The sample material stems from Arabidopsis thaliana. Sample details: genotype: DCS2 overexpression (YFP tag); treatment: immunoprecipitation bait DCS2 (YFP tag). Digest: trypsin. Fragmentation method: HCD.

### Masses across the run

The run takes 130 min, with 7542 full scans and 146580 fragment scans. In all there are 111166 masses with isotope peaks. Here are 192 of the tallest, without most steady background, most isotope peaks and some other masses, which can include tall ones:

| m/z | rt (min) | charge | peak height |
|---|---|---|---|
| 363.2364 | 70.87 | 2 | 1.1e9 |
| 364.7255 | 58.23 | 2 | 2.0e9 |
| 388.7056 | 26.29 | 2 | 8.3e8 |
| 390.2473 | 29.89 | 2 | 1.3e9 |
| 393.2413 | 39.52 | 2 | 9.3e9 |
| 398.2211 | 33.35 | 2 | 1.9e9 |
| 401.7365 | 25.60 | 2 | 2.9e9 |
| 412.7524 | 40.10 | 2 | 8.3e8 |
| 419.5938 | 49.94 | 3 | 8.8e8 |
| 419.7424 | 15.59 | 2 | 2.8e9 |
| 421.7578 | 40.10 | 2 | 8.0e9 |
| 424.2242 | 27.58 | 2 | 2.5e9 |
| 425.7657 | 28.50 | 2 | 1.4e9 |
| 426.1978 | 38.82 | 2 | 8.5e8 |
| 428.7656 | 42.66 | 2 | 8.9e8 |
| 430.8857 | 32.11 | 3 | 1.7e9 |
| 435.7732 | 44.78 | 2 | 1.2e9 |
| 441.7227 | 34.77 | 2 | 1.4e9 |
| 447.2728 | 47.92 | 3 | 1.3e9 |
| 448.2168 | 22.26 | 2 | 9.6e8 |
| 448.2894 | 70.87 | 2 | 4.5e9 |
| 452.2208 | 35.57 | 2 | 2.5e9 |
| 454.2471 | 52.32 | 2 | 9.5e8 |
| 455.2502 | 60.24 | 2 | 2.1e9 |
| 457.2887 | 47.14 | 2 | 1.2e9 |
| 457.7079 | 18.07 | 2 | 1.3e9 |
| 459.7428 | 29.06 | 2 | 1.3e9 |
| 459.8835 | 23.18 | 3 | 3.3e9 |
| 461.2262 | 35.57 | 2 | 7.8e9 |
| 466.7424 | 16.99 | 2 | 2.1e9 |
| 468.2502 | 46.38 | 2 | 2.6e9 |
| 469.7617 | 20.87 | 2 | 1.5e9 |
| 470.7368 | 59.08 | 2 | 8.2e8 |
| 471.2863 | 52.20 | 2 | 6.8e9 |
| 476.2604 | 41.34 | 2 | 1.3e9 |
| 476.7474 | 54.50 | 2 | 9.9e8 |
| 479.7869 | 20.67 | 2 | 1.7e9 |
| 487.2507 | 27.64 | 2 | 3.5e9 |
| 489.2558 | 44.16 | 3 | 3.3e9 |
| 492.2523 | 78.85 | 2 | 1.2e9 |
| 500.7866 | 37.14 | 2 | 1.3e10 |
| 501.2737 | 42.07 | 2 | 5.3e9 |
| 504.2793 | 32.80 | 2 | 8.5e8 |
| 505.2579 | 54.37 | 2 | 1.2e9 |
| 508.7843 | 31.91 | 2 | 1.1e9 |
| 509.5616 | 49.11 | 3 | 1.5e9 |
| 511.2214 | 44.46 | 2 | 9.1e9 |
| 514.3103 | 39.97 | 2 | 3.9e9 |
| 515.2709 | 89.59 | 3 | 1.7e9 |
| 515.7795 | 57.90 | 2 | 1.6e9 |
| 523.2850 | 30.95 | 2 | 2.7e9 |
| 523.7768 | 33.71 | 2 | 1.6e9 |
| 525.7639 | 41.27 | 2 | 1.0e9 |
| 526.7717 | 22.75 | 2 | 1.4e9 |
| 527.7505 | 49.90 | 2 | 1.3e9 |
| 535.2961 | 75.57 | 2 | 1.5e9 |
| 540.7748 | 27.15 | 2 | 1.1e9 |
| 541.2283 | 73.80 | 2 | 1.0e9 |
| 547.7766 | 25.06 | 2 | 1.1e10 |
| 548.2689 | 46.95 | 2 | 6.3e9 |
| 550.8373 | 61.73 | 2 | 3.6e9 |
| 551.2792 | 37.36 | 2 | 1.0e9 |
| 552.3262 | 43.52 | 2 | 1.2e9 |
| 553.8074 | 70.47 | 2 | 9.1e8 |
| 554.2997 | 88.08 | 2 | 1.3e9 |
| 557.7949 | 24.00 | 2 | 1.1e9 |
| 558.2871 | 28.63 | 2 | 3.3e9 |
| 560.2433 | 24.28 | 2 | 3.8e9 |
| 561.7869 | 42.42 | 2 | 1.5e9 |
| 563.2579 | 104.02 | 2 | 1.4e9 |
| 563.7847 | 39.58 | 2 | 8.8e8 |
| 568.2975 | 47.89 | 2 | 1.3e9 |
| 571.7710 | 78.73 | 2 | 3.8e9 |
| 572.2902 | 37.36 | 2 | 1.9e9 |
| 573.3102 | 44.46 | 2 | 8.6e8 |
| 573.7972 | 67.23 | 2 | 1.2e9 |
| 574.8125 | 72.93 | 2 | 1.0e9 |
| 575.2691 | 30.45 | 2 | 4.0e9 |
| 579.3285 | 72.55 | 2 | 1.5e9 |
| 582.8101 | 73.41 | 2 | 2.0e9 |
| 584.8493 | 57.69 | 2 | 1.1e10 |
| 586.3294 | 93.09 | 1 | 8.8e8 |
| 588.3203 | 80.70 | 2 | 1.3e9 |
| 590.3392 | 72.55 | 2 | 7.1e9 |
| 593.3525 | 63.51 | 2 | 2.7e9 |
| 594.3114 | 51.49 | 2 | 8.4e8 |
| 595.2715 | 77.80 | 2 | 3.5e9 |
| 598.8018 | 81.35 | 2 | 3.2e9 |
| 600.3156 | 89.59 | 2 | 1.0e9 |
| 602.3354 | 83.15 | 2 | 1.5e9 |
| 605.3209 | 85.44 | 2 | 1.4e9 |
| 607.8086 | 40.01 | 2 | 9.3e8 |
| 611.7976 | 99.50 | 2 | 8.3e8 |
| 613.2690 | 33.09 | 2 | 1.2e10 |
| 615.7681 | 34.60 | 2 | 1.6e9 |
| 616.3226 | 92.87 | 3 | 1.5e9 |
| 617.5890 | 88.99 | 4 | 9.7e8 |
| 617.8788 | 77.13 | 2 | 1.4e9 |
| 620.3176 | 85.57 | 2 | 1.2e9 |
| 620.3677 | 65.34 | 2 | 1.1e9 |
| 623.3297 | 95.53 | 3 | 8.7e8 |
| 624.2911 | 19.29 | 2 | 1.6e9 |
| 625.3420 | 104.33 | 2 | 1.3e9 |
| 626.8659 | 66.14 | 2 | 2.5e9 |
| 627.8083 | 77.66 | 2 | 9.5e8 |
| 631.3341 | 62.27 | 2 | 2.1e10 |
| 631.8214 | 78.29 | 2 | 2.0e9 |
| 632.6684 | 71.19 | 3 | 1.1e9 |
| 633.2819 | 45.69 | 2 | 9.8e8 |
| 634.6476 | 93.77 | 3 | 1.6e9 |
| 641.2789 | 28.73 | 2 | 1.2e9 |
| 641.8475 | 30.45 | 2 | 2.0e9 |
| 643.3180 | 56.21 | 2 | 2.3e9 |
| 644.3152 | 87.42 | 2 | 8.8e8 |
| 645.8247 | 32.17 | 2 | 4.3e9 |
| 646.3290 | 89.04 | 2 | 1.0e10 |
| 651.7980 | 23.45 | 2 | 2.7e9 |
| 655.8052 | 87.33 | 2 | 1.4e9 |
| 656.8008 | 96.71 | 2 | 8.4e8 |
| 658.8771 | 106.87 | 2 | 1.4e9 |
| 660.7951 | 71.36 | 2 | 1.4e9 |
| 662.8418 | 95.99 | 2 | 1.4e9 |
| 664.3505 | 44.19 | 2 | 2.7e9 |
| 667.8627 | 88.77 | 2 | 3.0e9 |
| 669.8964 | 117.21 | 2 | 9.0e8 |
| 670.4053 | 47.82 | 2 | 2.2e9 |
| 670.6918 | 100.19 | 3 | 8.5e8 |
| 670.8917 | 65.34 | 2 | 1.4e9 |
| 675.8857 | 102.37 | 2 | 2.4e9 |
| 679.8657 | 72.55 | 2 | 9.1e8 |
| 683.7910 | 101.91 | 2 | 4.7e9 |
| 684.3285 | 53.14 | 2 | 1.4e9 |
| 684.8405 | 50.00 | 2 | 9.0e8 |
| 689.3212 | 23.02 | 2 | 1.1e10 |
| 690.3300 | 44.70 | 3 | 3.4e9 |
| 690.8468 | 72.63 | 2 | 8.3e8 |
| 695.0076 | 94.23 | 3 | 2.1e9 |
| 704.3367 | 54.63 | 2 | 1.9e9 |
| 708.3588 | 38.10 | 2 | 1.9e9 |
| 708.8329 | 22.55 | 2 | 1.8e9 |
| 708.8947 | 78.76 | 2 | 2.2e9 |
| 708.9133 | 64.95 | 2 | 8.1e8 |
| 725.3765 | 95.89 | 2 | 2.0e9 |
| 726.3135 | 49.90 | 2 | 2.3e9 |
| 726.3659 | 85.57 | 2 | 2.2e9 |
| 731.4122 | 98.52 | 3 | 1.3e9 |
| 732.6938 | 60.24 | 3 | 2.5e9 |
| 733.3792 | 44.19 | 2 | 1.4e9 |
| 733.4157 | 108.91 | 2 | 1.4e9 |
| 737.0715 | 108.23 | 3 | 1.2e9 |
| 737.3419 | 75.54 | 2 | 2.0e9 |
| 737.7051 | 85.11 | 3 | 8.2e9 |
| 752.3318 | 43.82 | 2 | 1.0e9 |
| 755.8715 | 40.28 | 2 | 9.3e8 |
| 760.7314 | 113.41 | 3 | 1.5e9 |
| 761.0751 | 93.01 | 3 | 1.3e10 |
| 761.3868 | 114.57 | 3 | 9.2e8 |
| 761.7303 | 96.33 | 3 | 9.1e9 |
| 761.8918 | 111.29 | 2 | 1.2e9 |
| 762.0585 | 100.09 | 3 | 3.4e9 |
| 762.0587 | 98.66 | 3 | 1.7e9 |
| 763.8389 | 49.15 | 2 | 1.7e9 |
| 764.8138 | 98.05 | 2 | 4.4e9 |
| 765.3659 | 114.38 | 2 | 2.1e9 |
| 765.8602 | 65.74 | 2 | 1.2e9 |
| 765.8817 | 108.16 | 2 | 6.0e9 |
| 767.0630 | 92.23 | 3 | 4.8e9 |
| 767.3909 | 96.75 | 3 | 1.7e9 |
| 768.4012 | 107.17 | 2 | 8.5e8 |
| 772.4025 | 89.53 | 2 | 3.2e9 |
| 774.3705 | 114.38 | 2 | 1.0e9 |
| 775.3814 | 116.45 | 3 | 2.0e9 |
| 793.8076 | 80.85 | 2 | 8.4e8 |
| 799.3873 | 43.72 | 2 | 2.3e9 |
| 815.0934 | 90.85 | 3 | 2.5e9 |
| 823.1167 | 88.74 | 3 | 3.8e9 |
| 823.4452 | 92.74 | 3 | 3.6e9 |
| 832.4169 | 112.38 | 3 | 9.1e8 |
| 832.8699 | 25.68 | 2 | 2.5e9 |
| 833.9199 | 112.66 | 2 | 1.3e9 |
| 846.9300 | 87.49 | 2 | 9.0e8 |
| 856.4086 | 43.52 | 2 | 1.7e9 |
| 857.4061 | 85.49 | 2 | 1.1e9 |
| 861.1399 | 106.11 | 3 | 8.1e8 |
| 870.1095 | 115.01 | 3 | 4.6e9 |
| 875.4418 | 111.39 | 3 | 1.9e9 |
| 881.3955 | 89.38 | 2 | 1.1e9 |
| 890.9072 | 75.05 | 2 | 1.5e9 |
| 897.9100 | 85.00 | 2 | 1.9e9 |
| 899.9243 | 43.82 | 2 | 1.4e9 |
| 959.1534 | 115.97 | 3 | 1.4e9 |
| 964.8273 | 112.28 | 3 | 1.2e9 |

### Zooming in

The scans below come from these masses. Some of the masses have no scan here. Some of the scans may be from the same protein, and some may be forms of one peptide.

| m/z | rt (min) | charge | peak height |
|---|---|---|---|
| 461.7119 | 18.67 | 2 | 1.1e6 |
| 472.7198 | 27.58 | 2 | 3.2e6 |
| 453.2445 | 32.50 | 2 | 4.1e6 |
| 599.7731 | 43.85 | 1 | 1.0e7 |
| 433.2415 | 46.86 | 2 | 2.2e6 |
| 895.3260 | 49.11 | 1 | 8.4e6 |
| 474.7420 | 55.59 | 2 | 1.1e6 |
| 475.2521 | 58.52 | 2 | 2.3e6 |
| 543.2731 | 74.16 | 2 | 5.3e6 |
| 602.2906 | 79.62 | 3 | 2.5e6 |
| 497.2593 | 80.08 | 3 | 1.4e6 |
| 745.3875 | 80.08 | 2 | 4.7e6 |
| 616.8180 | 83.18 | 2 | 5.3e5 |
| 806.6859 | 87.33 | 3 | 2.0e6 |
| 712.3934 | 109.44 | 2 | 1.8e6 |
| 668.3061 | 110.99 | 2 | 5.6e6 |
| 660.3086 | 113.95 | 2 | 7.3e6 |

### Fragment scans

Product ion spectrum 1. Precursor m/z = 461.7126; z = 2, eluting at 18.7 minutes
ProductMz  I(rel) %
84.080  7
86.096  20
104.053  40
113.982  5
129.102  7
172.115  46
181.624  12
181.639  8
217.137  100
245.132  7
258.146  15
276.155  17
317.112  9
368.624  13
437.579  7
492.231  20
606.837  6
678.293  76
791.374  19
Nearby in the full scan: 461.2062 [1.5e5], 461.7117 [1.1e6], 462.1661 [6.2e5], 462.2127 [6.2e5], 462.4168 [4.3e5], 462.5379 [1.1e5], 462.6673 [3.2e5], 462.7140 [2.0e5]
Peaks accounted for: 276.16 [y2], 492.23 [y4], 678.29 [y6], 791.37 [y7], 245.13 [b2], 129.10 [y1-H2O], 258.15 [y2-H2O], 217.14 [a2], 84.08 [imm K-NH3], 86.10 [imm L/I], 104.05 [imm M]
Match: MIGESEEK
How sure: 0.99
Other contenders: none in contention
Protein: Alpha/beta-Hydrolases superfamily protein (MAGL16, Q8VZV6)

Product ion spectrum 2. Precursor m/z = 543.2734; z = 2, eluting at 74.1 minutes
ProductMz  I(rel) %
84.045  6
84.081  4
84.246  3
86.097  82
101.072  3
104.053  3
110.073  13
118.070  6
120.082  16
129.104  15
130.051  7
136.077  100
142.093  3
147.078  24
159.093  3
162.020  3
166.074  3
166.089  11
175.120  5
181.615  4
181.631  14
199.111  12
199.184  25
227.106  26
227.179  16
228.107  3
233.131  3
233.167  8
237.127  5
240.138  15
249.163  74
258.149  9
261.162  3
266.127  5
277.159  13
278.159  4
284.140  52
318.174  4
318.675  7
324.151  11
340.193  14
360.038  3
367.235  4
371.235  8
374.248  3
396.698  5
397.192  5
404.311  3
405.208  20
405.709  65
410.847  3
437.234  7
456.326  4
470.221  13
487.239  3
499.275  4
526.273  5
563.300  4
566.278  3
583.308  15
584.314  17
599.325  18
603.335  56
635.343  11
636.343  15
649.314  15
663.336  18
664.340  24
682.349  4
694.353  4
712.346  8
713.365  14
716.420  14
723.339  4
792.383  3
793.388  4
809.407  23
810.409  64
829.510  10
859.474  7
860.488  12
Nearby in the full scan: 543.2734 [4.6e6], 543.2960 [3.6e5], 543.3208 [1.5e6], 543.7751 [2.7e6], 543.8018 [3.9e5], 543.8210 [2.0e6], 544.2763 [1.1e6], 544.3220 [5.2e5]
Peaks accounted for: 147.08 [y1], 284.14 [y2], 470.22 [y3], 583.31 [y4], 712.35 [y5], 809.41 [y6], 405.21 [y6(2+)], 277.16 [b2], 130.05 [y1-NH3], 266.13 [y2-H2O], 566.28 [y4-NH3], 792.38 [y6-NH3], 249.16 [a2], 340.19 [int PEL], 437.23 [int LWH], 526.27 [int PELW], 663.34 [int PELWH], 84.05 [imm E-H2O], 86.10 [imm L/I], 101.07 [imm Q], 110.07 [imm H], 136.08 [imm Y], 159.09 [imm W]
Match: IYPELWHQ
How sure: 0.99
Other contenders: none in contention
Protein: Alpha/beta-Hydrolases superfamily protein (MAGL16, Q8VZV6)

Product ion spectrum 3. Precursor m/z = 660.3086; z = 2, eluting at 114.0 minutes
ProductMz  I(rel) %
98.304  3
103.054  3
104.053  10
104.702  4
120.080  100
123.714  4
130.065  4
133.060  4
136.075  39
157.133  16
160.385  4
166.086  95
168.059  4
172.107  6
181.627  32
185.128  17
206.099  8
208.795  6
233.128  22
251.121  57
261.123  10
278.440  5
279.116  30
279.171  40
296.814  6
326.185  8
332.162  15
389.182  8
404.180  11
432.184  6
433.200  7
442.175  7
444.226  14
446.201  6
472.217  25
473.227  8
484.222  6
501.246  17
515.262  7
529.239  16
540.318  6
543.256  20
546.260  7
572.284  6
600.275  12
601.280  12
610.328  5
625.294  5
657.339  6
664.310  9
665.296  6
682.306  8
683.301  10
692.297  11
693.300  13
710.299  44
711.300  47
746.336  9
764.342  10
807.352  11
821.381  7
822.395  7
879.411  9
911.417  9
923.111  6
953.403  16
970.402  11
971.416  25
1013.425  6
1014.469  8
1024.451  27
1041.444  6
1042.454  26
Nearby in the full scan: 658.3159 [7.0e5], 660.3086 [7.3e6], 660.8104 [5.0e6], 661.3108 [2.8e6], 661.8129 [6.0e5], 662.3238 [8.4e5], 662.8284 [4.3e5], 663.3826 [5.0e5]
Peaks accounted for: 166.09 [y1], 279.17 [y2], 610.33 [y5], 279.12 [b2], 442.18 [b3], 710.30 [b7], 807.35 [b8], 970.40 [b9], 1041.44 [b10], 692.30 [b7-H2O], 251.12 [a2], 682.31 [a7], 157.13 [int AL-CO], 185.13 [int AL], 233.13 [int PY-CO], 261.12 [int PY], 332.16 [int PYA], 389.18 [int GPYA], 472.22 [int PGGPY], 543.26 [int PGGPYA], 104.05 [imm M], 120.08 [imm F], 136.08 [imm Y]
Match: MFYGPGGPYALF
How sure: 0.99
Other contenders: none in contention
Protein: Membrane steroid-binding protein 2 (MSBP2, Q9M2Z4) (or a close relative)

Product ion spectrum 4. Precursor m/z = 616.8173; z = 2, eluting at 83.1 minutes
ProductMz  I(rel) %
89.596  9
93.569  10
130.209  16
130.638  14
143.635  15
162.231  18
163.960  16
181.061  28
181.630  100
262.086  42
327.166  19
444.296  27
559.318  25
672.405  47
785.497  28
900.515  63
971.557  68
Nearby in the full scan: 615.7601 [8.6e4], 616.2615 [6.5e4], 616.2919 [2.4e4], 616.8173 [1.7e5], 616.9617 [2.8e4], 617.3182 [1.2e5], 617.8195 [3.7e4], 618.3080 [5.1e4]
Peaks accounted for: 444.30 [y4], 559.32 [y5], 672.41 [y6], 785.50 [y7], 900.52 [y8], 971.56 [y9], 262.09 [b2]
Match: NM[Oxidation]ADLLDAVVR
How sure: 0.99
Other contenders: none in contention
Protein: Elongation factor family protein (EMB2785, F4IPW5)

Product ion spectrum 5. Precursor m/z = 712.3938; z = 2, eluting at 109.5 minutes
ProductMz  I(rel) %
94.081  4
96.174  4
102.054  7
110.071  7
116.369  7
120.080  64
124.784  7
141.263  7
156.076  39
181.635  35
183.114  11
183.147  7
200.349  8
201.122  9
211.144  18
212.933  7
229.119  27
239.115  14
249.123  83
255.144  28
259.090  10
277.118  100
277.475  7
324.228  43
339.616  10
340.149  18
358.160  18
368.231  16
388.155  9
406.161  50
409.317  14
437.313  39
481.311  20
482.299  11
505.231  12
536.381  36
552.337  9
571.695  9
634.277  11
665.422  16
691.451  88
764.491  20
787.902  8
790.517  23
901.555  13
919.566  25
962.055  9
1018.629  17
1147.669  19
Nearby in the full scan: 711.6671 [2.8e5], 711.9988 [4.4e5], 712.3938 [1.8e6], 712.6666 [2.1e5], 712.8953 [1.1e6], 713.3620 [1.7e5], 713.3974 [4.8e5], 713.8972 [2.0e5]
Peaks accounted for: 156.08 [y1], 255.14 [y2], 368.23 [y3], 481.31 [y4], 691.45 [y6], 790.52 [y7], 919.57 [y8], 1018.63 [y9], 1147.67 [y10], 277.12 [b2], 406.16 [b3], 505.23 [b4], 634.28 [b5], 901.56 [y8-H2O], 388.16 [b3-H2O], 249.12 [a2], 183.15 [int PL-CO], 201.12 [int EV-CO], 211.14 [int PL], 229.12 [int EV], 324.23 [int PLL], 340.15 [int EEV-H2O], 358.16 [int EEV], 437.31 [int PLLI], 536.38 [int PLLIV], 102.05 [imm E], 110.07 [imm H], 120.08 [imm F]
Match: FEEVEVPLLIVH
How sure: 0.99
Other contenders: none in contention
Protein: Alpha/beta-Hydrolases superfamily protein (MAGL16, Q8VZV6)

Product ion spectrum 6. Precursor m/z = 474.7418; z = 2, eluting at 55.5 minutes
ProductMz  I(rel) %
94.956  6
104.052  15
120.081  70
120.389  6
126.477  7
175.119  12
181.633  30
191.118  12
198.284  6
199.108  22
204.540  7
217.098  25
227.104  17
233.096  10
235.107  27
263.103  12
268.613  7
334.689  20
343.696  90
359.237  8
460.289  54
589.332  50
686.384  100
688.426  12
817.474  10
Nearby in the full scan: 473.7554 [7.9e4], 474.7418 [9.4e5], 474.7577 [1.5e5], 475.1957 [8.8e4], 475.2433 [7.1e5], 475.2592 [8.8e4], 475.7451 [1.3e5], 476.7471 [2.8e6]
Peaks accounted for: 175.12 [y1], 359.24 [y3], 460.29 [y4], 589.33 [y5], 686.38 [y6], 343.70 [y6(2+)], 263.10 [b2], 334.69 [y6-H2O(2+)], 235.11 [a2], 199.11 [int PE-CO], 227.10 [int PE], 120.08 [imm F]
Match: FDPETALR
How sure: 0.99
Other contenders: none in contention
Protein: MLO-like protein 1 (MLO1, O49621)

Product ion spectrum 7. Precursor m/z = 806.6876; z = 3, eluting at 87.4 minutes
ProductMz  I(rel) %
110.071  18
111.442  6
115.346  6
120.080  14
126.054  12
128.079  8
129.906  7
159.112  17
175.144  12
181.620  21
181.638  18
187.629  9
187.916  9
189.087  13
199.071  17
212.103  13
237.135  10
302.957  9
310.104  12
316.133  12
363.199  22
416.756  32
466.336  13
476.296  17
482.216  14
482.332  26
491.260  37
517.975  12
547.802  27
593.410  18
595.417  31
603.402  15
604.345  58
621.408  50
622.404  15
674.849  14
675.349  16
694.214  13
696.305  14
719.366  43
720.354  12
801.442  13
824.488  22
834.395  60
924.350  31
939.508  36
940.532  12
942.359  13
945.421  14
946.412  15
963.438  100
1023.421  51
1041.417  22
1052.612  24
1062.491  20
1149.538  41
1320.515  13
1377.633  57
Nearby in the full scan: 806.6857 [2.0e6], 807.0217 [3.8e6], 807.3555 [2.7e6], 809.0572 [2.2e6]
Peaks accounted for: no ion series assigned
Match: unassigned

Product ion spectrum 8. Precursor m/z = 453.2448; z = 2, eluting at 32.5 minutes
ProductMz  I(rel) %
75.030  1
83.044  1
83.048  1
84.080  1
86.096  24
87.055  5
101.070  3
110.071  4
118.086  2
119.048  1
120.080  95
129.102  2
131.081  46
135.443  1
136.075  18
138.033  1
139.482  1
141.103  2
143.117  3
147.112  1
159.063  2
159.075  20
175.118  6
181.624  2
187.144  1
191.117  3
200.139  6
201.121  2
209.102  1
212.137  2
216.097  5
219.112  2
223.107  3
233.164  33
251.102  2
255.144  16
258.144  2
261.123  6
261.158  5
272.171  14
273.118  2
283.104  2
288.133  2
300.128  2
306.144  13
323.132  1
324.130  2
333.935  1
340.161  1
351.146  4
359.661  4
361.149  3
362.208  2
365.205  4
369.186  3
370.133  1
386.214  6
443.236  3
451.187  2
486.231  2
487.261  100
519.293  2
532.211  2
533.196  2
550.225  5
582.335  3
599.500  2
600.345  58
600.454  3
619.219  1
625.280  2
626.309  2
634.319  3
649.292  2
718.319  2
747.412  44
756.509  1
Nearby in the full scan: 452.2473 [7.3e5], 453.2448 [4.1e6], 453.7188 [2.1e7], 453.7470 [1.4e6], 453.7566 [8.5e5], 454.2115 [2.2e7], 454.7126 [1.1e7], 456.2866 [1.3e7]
Peaks accounted for: 175.12 [y1], 272.17 [y2], 386.21 [y3], 487.26 [y4], 600.35 [y5], 747.41 [y6], 159.08 [b2], 306.14 [b3], 634.32 [b6], 255.14 [y2-NH3], 369.19 [y3-NH3], 582.34 [y5-H2O], 365.21 [y6-H2O(2+)], 288.13 [b3-H2O], 131.08 [a2], 191.12 [int AF-CO], 216.10 [int TN], 219.11 [int AF], 233.16 [int FI-CO], 261.16 [int FI], 362.21 [int FIT], 86.10 [imm L/I], 87.06 [imm N], 120.08 [imm F]
Match: SAFITNPR
How sure: 0.99
Other contenders: none in contention
Protein: Alpha/beta-Hydrolases superfamily protein (MAGL16, Q8VZV6)

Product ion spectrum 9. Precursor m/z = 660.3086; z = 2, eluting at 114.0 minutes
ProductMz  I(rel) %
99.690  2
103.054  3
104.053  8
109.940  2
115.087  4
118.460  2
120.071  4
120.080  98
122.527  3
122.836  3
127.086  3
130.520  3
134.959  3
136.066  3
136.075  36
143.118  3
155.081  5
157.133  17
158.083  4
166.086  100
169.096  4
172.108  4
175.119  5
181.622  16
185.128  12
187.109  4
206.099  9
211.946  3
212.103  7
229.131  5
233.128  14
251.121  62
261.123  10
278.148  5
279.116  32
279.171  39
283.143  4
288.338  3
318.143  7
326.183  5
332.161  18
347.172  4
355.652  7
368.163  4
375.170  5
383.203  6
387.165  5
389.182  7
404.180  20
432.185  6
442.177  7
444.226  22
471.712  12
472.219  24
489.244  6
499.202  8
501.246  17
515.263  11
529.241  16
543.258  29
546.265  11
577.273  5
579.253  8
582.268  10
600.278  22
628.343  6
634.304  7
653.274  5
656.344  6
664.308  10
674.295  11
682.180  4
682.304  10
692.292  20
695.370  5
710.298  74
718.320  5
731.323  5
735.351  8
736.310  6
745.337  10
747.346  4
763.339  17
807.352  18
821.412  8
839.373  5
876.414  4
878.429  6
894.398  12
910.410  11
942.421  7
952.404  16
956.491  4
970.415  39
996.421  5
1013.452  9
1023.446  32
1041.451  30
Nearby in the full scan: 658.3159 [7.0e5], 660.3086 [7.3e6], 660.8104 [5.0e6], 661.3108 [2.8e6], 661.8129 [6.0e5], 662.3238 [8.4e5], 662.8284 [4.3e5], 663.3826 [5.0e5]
Same precursor as scan 3 and at about the same time. Shared peaks include scan 3's b2, b3, b7, b8, b9, b10, y1 and y2.
Peaks accounted for: 166.09 [y1], 279.17 [y2], 821.41 [y8], 279.12 [b2], 442.18 [b3], 499.20 [b4], 653.27 [b6], 710.30 [b7], 807.35 [b8], 970.42 [b9], 1041.45 [b10], 692.29 [b7-H2O], 952.40 [b9-H2O], 1023.45 [b10-H2O], 251.12 [a2], 682.30 [a7], 942.42 [a9], 1013.45 [a10], 127.09 [int GP-CO], 155.08 [int GP], 157.13 [int AL-CO], 185.13 [int AL], 212.10 [int GPG], 233.13 [int PY-CO], 261.12 [int PY], 318.14 [int YGP], 332.16 [int PYA], 368.16 [int FYG], 389.18 [int GPYA], 472.22 [int PGGPY], 543.26 [int PGGPYA], 104.05 [imm M], 120.08 [imm F], 136.08 [imm Y]
Match: MFYGPGGPYALF
How sure: 0.99
Other contenders: none in contention
Protein: Membrane steroid-binding protein 2 (MSBP2, Q9M2Z4) (or a close relative)

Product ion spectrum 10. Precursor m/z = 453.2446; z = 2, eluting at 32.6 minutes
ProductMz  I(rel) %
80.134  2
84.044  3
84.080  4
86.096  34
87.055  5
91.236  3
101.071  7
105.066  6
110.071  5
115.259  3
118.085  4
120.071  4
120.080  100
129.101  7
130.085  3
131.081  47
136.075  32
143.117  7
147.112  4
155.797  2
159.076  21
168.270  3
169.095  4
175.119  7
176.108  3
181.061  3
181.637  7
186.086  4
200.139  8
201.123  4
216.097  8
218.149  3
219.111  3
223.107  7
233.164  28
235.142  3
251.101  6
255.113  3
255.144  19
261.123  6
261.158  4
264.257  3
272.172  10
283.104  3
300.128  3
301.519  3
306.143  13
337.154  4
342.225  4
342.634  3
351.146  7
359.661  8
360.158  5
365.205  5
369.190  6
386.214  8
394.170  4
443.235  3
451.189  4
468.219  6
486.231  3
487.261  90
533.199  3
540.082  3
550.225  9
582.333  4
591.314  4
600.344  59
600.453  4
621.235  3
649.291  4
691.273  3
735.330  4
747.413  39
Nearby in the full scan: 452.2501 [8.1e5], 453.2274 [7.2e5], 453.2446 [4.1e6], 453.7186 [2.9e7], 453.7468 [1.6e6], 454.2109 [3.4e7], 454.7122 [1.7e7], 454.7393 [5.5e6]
The same precursor as scan 8 and at about the same time. Shared peaks include that scan's b2, b3, y1, y2, y3, y4, y5 and y6.
Peaks accounted for: 175.12 [y1], 272.17 [y2], 386.21 [y3], 487.26 [y4], 600.34 [y5], 747.41 [y6], 159.08 [b2], 306.14 [b3], 255.14 [y2-NH3], 369.19 [y3-NH3], 582.33 [y5-H2O], 365.21 [y6-H2O(2+)], 131.08 [a2], 216.10 [int TN], 219.11 [int AF], 233.16 [int FI-CO], 261.16 [int FI], 86.10 [imm L/I], 87.06 [imm N], 120.08 [imm F]
Match: SAFITNPR
How sure: 0.99
Other contenders: none in contention
Protein: Alpha/beta-Hydrolases superfamily protein (MAGL16, Q8VZV6)

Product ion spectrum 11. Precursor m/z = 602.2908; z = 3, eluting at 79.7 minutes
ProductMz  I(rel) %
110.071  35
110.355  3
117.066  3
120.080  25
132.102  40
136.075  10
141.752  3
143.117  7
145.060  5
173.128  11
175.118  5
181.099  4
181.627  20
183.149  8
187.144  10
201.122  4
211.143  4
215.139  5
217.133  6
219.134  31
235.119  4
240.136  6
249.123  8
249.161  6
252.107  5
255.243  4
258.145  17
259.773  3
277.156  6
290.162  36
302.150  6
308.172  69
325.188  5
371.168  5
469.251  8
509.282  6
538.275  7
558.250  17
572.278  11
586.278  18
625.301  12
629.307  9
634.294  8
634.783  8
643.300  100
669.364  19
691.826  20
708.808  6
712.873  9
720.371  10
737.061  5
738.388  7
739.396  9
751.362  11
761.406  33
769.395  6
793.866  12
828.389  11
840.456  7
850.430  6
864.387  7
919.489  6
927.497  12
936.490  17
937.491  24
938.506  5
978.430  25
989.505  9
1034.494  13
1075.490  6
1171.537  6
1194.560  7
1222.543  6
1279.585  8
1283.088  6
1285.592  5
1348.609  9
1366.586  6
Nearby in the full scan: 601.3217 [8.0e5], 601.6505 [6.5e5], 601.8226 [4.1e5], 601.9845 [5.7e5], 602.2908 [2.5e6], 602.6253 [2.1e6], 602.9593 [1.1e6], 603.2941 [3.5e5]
Peaks accounted for: 132.10 [y1], 219.13 [y2], 308.17 [b3], 720.37 [b7], 1034.49 [b10], 586.28 [b11(2+)], 1285.59 [b12], 643.30 [b12(2+)], 691.83 [b13(2+)], 793.87 [b15(2+)], 201.12 [y2-H2O], 258.15 [y3-H2O], 290.16 [b3-H2O], 634.29 [b12-H2O(2+)], 634.78 [b12-NH3(2+)], 828.39 [b16-H2O(2+)], 143.12 [a2], 117.07 [int GS-CO], 145.06 [int GS], 183.15 [int PI-CO], 211.14 [int PI], 235.12 [int HP], 252.11 [int HN], 302.15 [int PFG], 110.07 [imm H], 120.08 [imm F]
Match: GLHPISDANEHNPFGSL
How sure: 0.99
Other contenders: none in contention
Protein: Alpha/beta-Hydrolases superfamily protein (MAGL16, Q8VZV6)

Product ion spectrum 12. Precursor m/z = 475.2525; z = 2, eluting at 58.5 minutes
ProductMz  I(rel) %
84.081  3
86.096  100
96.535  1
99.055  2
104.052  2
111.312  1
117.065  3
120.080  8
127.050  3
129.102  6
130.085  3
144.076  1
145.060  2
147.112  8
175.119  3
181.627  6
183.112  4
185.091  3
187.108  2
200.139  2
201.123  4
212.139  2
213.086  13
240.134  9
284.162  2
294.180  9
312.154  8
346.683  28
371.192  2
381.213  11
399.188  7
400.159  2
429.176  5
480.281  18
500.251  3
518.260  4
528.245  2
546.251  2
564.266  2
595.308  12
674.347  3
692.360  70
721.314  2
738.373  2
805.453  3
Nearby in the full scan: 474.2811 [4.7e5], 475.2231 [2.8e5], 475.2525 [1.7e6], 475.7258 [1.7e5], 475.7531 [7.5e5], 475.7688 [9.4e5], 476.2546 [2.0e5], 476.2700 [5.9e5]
Peaks accounted for: 147.11 [y1], 294.18 [y2], 381.21 [y3], 480.28 [y4], 595.31 [y5], 692.36 [y6], 346.68 [y6(2+)], 145.06 [b2], 129.10 [y1-H2O], 130.09 [y1-NH3], 674.35 [y6-H2O], 127.05 [b2-H2O], 240.13 [b3-H2O], 117.07 [a2], 183.11 [int SI-H2O], 185.09 [int PD-CO], 187.11 [int VS], 201.12 [int SI], 213.09 [int PD], 312.15 [int PDV], 399.19 [int PDVS], 546.25 [int PDVSF], 84.08 [imm K-NH3], 86.10 [imm L/I], 120.08 [imm F]
Match: GSIPDVSFK
How sure: 0.99
Other contenders: none in contention
Protein: Alpha/beta-Hydrolases superfamily protein (MAGL16, Q8VZV6)

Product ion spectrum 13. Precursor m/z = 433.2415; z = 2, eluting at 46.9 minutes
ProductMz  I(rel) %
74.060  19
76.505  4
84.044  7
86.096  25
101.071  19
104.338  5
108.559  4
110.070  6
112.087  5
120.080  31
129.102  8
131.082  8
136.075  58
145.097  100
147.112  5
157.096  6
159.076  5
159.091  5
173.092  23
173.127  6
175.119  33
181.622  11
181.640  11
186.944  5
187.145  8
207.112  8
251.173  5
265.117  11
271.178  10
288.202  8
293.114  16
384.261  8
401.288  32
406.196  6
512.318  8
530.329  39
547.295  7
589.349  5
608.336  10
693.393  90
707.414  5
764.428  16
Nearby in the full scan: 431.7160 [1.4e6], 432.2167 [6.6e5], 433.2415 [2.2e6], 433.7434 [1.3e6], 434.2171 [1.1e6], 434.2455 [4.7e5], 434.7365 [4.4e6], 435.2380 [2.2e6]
Peaks accounted for: 175.12 [y1], 288.20 [y2], 401.29 [y3], 530.33 [y4], 693.39 [y5], 764.43 [y6], 173.09 [b2], 271.18 [y2-NH3], 384.26 [y3-NH3], 512.32 [y4-H2O], 74.06 [a1], 145.10 [a2], 265.12 [int YE-CO], 293.11 [int YE], 406.20 [int YEL], 84.04 [imm E-H2O], 86.10 [imm L/I], 112.09 [imm R-NH3], 136.08 [imm Y]
Match: TAYELIR
How sure: 0.75
Other contenders: TAYELLR 0.25
These differ only by I and L, which have the same mass.
Protein: Alpha/beta-Hydrolases superfamily protein (MAGL16, Q8VZV6)

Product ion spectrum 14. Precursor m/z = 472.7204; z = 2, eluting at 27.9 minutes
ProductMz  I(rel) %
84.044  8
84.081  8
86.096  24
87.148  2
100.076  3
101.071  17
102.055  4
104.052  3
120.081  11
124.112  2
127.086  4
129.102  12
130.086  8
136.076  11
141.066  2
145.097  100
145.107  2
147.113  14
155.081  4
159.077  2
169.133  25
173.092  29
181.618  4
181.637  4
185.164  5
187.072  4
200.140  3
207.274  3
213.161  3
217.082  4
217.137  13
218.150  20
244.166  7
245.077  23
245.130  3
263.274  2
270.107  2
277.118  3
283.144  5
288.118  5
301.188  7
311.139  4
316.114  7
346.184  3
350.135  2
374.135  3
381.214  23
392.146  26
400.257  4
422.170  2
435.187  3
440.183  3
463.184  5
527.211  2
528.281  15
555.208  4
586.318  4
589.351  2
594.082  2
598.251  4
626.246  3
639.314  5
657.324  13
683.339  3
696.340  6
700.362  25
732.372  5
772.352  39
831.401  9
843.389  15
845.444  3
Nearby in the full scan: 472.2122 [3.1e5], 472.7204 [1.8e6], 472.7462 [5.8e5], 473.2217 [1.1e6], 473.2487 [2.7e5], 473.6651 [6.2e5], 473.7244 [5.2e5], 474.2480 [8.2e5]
Peaks accounted for: 147.11 [y1], 218.15 [y2], 381.21 [y3], 528.28 [y4], 657.32 [y5], 772.35 [y6], 843.39 [y7], 173.09 [b2], 288.12 [b3], 129.10 [y1-H2O], 130.09 [y1-NH3], 200.14 [y2-H2O], 639.31 [y5-H2O], 155.08 [b2-H2O], 270.11 [b3-H2O], 145.10 [a2], 159.08 [int AD-CO], 187.07 [int AD], 217.08 [int DE-CO], 245.08 [int DE], 277.12 [int EF], 283.14 [int FY-CO], 311.14 [int FY], 316.11 [int ADE], 374.14 [int DEF-H2O], 392.15 [int DEF], 422.17 [int EFY-H2O], 440.18 [int EFY], 463.18 [int ADEF], 555.21 [int DEFY], 84.04 [imm E-H2O], 84.08 [imm K-NH3], 102.06 [imm E], 120.08 [imm F], 136.08 [imm Y]
Match: TADEFYAK
How sure: 0.99
Other contenders: none in contention
Protein: Alpha/beta-Hydrolases superfamily protein (MAGL16, Q8VZV6)

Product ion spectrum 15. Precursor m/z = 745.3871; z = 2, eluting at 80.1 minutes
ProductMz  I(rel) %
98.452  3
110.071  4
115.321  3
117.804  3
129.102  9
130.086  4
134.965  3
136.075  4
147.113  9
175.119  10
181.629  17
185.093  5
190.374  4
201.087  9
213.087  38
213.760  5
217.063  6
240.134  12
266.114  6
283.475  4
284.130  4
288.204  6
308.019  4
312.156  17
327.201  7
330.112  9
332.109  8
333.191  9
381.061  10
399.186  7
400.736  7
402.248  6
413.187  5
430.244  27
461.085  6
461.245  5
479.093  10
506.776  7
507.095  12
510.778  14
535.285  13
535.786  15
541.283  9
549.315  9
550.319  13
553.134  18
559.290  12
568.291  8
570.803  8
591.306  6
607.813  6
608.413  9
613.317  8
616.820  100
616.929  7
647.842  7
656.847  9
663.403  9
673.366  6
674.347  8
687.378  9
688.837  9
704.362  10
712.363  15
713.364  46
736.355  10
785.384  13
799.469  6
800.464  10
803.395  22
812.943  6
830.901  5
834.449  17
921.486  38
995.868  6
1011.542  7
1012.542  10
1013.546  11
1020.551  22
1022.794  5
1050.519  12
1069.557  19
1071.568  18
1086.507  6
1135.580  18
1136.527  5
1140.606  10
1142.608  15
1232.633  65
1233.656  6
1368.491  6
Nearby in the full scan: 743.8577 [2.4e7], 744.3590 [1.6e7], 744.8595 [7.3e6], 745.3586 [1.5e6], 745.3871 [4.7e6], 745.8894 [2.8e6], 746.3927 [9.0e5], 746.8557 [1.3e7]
Relative to scan 12, the neutral mass is about 540.27 Da heavier. The peaks in common include scan 12's y1. Moved by the same mass: that scan's y2 to 834.45 (y6 here), y3 to 921.49 (y7 here), y4 to 1020.55 (y8 here), y5 to 1135.58 (y9 here), y6 to 1232.63 (y10 here).
Peaks accounted for: 147.11 [y1], 333.19 [y2], 430.24 [y3], 559.29 [y4], 687.38 [y5], 834.45 [y6], 921.49 [y7], 461.25 [y7(2+)], 1020.55 [y8], 510.78 [y8(2+)], 1135.58 [y9], 568.29 [y9(2+)], 1232.63 [y10], 616.82 [y10(2+)], 673.37 [y11(2+)], 803.40 [b8], 129.10 [y1-H2O], 130.09 [y1-NH3], 541.28 [y4-H2O], 607.81 [y10-H2O(2+)], 240.13 [b3-H2O], 785.38 [b8-H2O], 312.16 [int PDV], 399.19 [int PDVS], 674.35 [int PDVSFK]
Match: GSIPDVSFKEPWK
How sure: 0.99
Other contenders: none in contention
Protein: Alpha/beta-Hydrolases superfamily protein (MAGL16, Q8VZV6)

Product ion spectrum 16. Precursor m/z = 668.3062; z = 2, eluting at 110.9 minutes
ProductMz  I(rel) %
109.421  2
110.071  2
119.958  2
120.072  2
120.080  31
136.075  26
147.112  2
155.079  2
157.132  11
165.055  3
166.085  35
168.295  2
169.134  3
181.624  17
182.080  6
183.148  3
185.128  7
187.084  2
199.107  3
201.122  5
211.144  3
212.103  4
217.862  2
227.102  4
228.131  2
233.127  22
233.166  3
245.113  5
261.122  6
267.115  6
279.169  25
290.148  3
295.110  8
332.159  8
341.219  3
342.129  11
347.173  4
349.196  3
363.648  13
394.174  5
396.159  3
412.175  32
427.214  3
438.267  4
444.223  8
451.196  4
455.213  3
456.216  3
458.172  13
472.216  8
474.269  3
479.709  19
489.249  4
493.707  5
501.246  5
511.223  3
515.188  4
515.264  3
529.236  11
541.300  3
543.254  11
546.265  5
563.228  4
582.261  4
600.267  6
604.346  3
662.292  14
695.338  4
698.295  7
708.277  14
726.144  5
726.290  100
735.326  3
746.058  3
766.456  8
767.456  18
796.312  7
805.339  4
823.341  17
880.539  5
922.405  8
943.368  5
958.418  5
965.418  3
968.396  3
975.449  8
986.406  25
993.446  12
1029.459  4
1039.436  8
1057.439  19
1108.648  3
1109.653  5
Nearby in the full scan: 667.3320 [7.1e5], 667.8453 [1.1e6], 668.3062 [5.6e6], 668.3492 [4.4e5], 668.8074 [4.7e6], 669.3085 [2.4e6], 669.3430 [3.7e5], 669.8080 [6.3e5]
Relative to scan 3, the neutral mass is about 16.00 Da heavier. Shared peaks include scan 3's y1 and y2. Moved by the same mass: that scan's b2 to 295.11, b3 to 458.17, b7 to 726.29, b8 to 823.34, b9 to 986.41.
Peaks accounted for: 166.09 [y1], 279.17 [y2], 295.11 [b2], 458.17 [b3], 515.19 [b4], 726.29 [b7], 823.34 [b8], 986.41 [b9], 1057.44 [b10], 394.17 [b3-CH4SO], 451.20 [b4-CH4SO], 662.29 [b7-CH4SO], 708.28 [b7-H2O], 922.41 [b9-CH4SO], 968.40 [b9-H2O], 993.45 [b10-CH4SO], 1039.44 [b10-H2O], 267.12 [a2], 698.30 [a7], 155.08 [int GP], 157.13 [int AL-CO], 185.13 [int AL], 212.10 [int GPG], 233.13 [int PY-CO], 261.12 [int PY], 332.16 [int PYA], 472.22 [int PGGPY], 543.25 [int PGGPYA], 120.08 [imm F], 136.08 [imm Y]
Match: M[Oxidation]FYGPGGPYALF
How sure: 0.99
Other contenders: none in contention
Protein: Membrane steroid-binding protein 2 (MSBP2, Q9M2Z4) (or a close relative)

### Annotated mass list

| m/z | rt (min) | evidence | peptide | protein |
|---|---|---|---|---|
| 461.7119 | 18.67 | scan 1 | MIGESEEK | MAGL16 |
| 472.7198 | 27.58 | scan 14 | TADEFYAK | MAGL16 |
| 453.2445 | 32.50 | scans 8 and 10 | SAFITNPR | MAGL16 |
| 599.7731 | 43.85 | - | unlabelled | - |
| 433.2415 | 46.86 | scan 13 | TAYELIR (I or L uncertain) | MAGL16 |
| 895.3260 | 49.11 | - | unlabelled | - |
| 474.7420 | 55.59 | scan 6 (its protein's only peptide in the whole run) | FDPETALR | MLO1 (rests on one peptide) |
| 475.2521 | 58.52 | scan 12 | GSIPDVSFK | MAGL16 |
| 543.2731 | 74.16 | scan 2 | IYPELWHQ | MAGL16 |
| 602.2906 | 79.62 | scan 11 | GLHPISDANEHNPFGSL | MAGL16 |
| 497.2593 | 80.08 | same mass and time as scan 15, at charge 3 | GSIPDVSFKEPWK | MAGL16 |
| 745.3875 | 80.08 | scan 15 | GSIPDVSFKEPWK | MAGL16 |
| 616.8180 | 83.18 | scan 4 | NM[Oxidation]ADLLDAVVR | Elongation factor family protein (F4IPW5) |
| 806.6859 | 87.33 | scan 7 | unlabelled | - |
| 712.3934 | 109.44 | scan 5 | FEEVEVPLLIVH | MAGL16 |
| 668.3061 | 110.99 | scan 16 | M[Oxidation]FYGPGGPYALF | MSBP2 (or a close relative) |
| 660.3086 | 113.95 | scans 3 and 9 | MFYGPGGPYALF | MSBP2 (or a close relative) |

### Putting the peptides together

- Scans 1, 2, 5, 8, 10, 11, 12, 13, 14 and 15: 9 peptides of Alpha/beta-Hydrolases superfamily protein (MAGL16, Q8VZV6). These scans cover residues 2-26, 33-40, 201-213, 232-238, 247-258 and 286-301 of its 330 residues.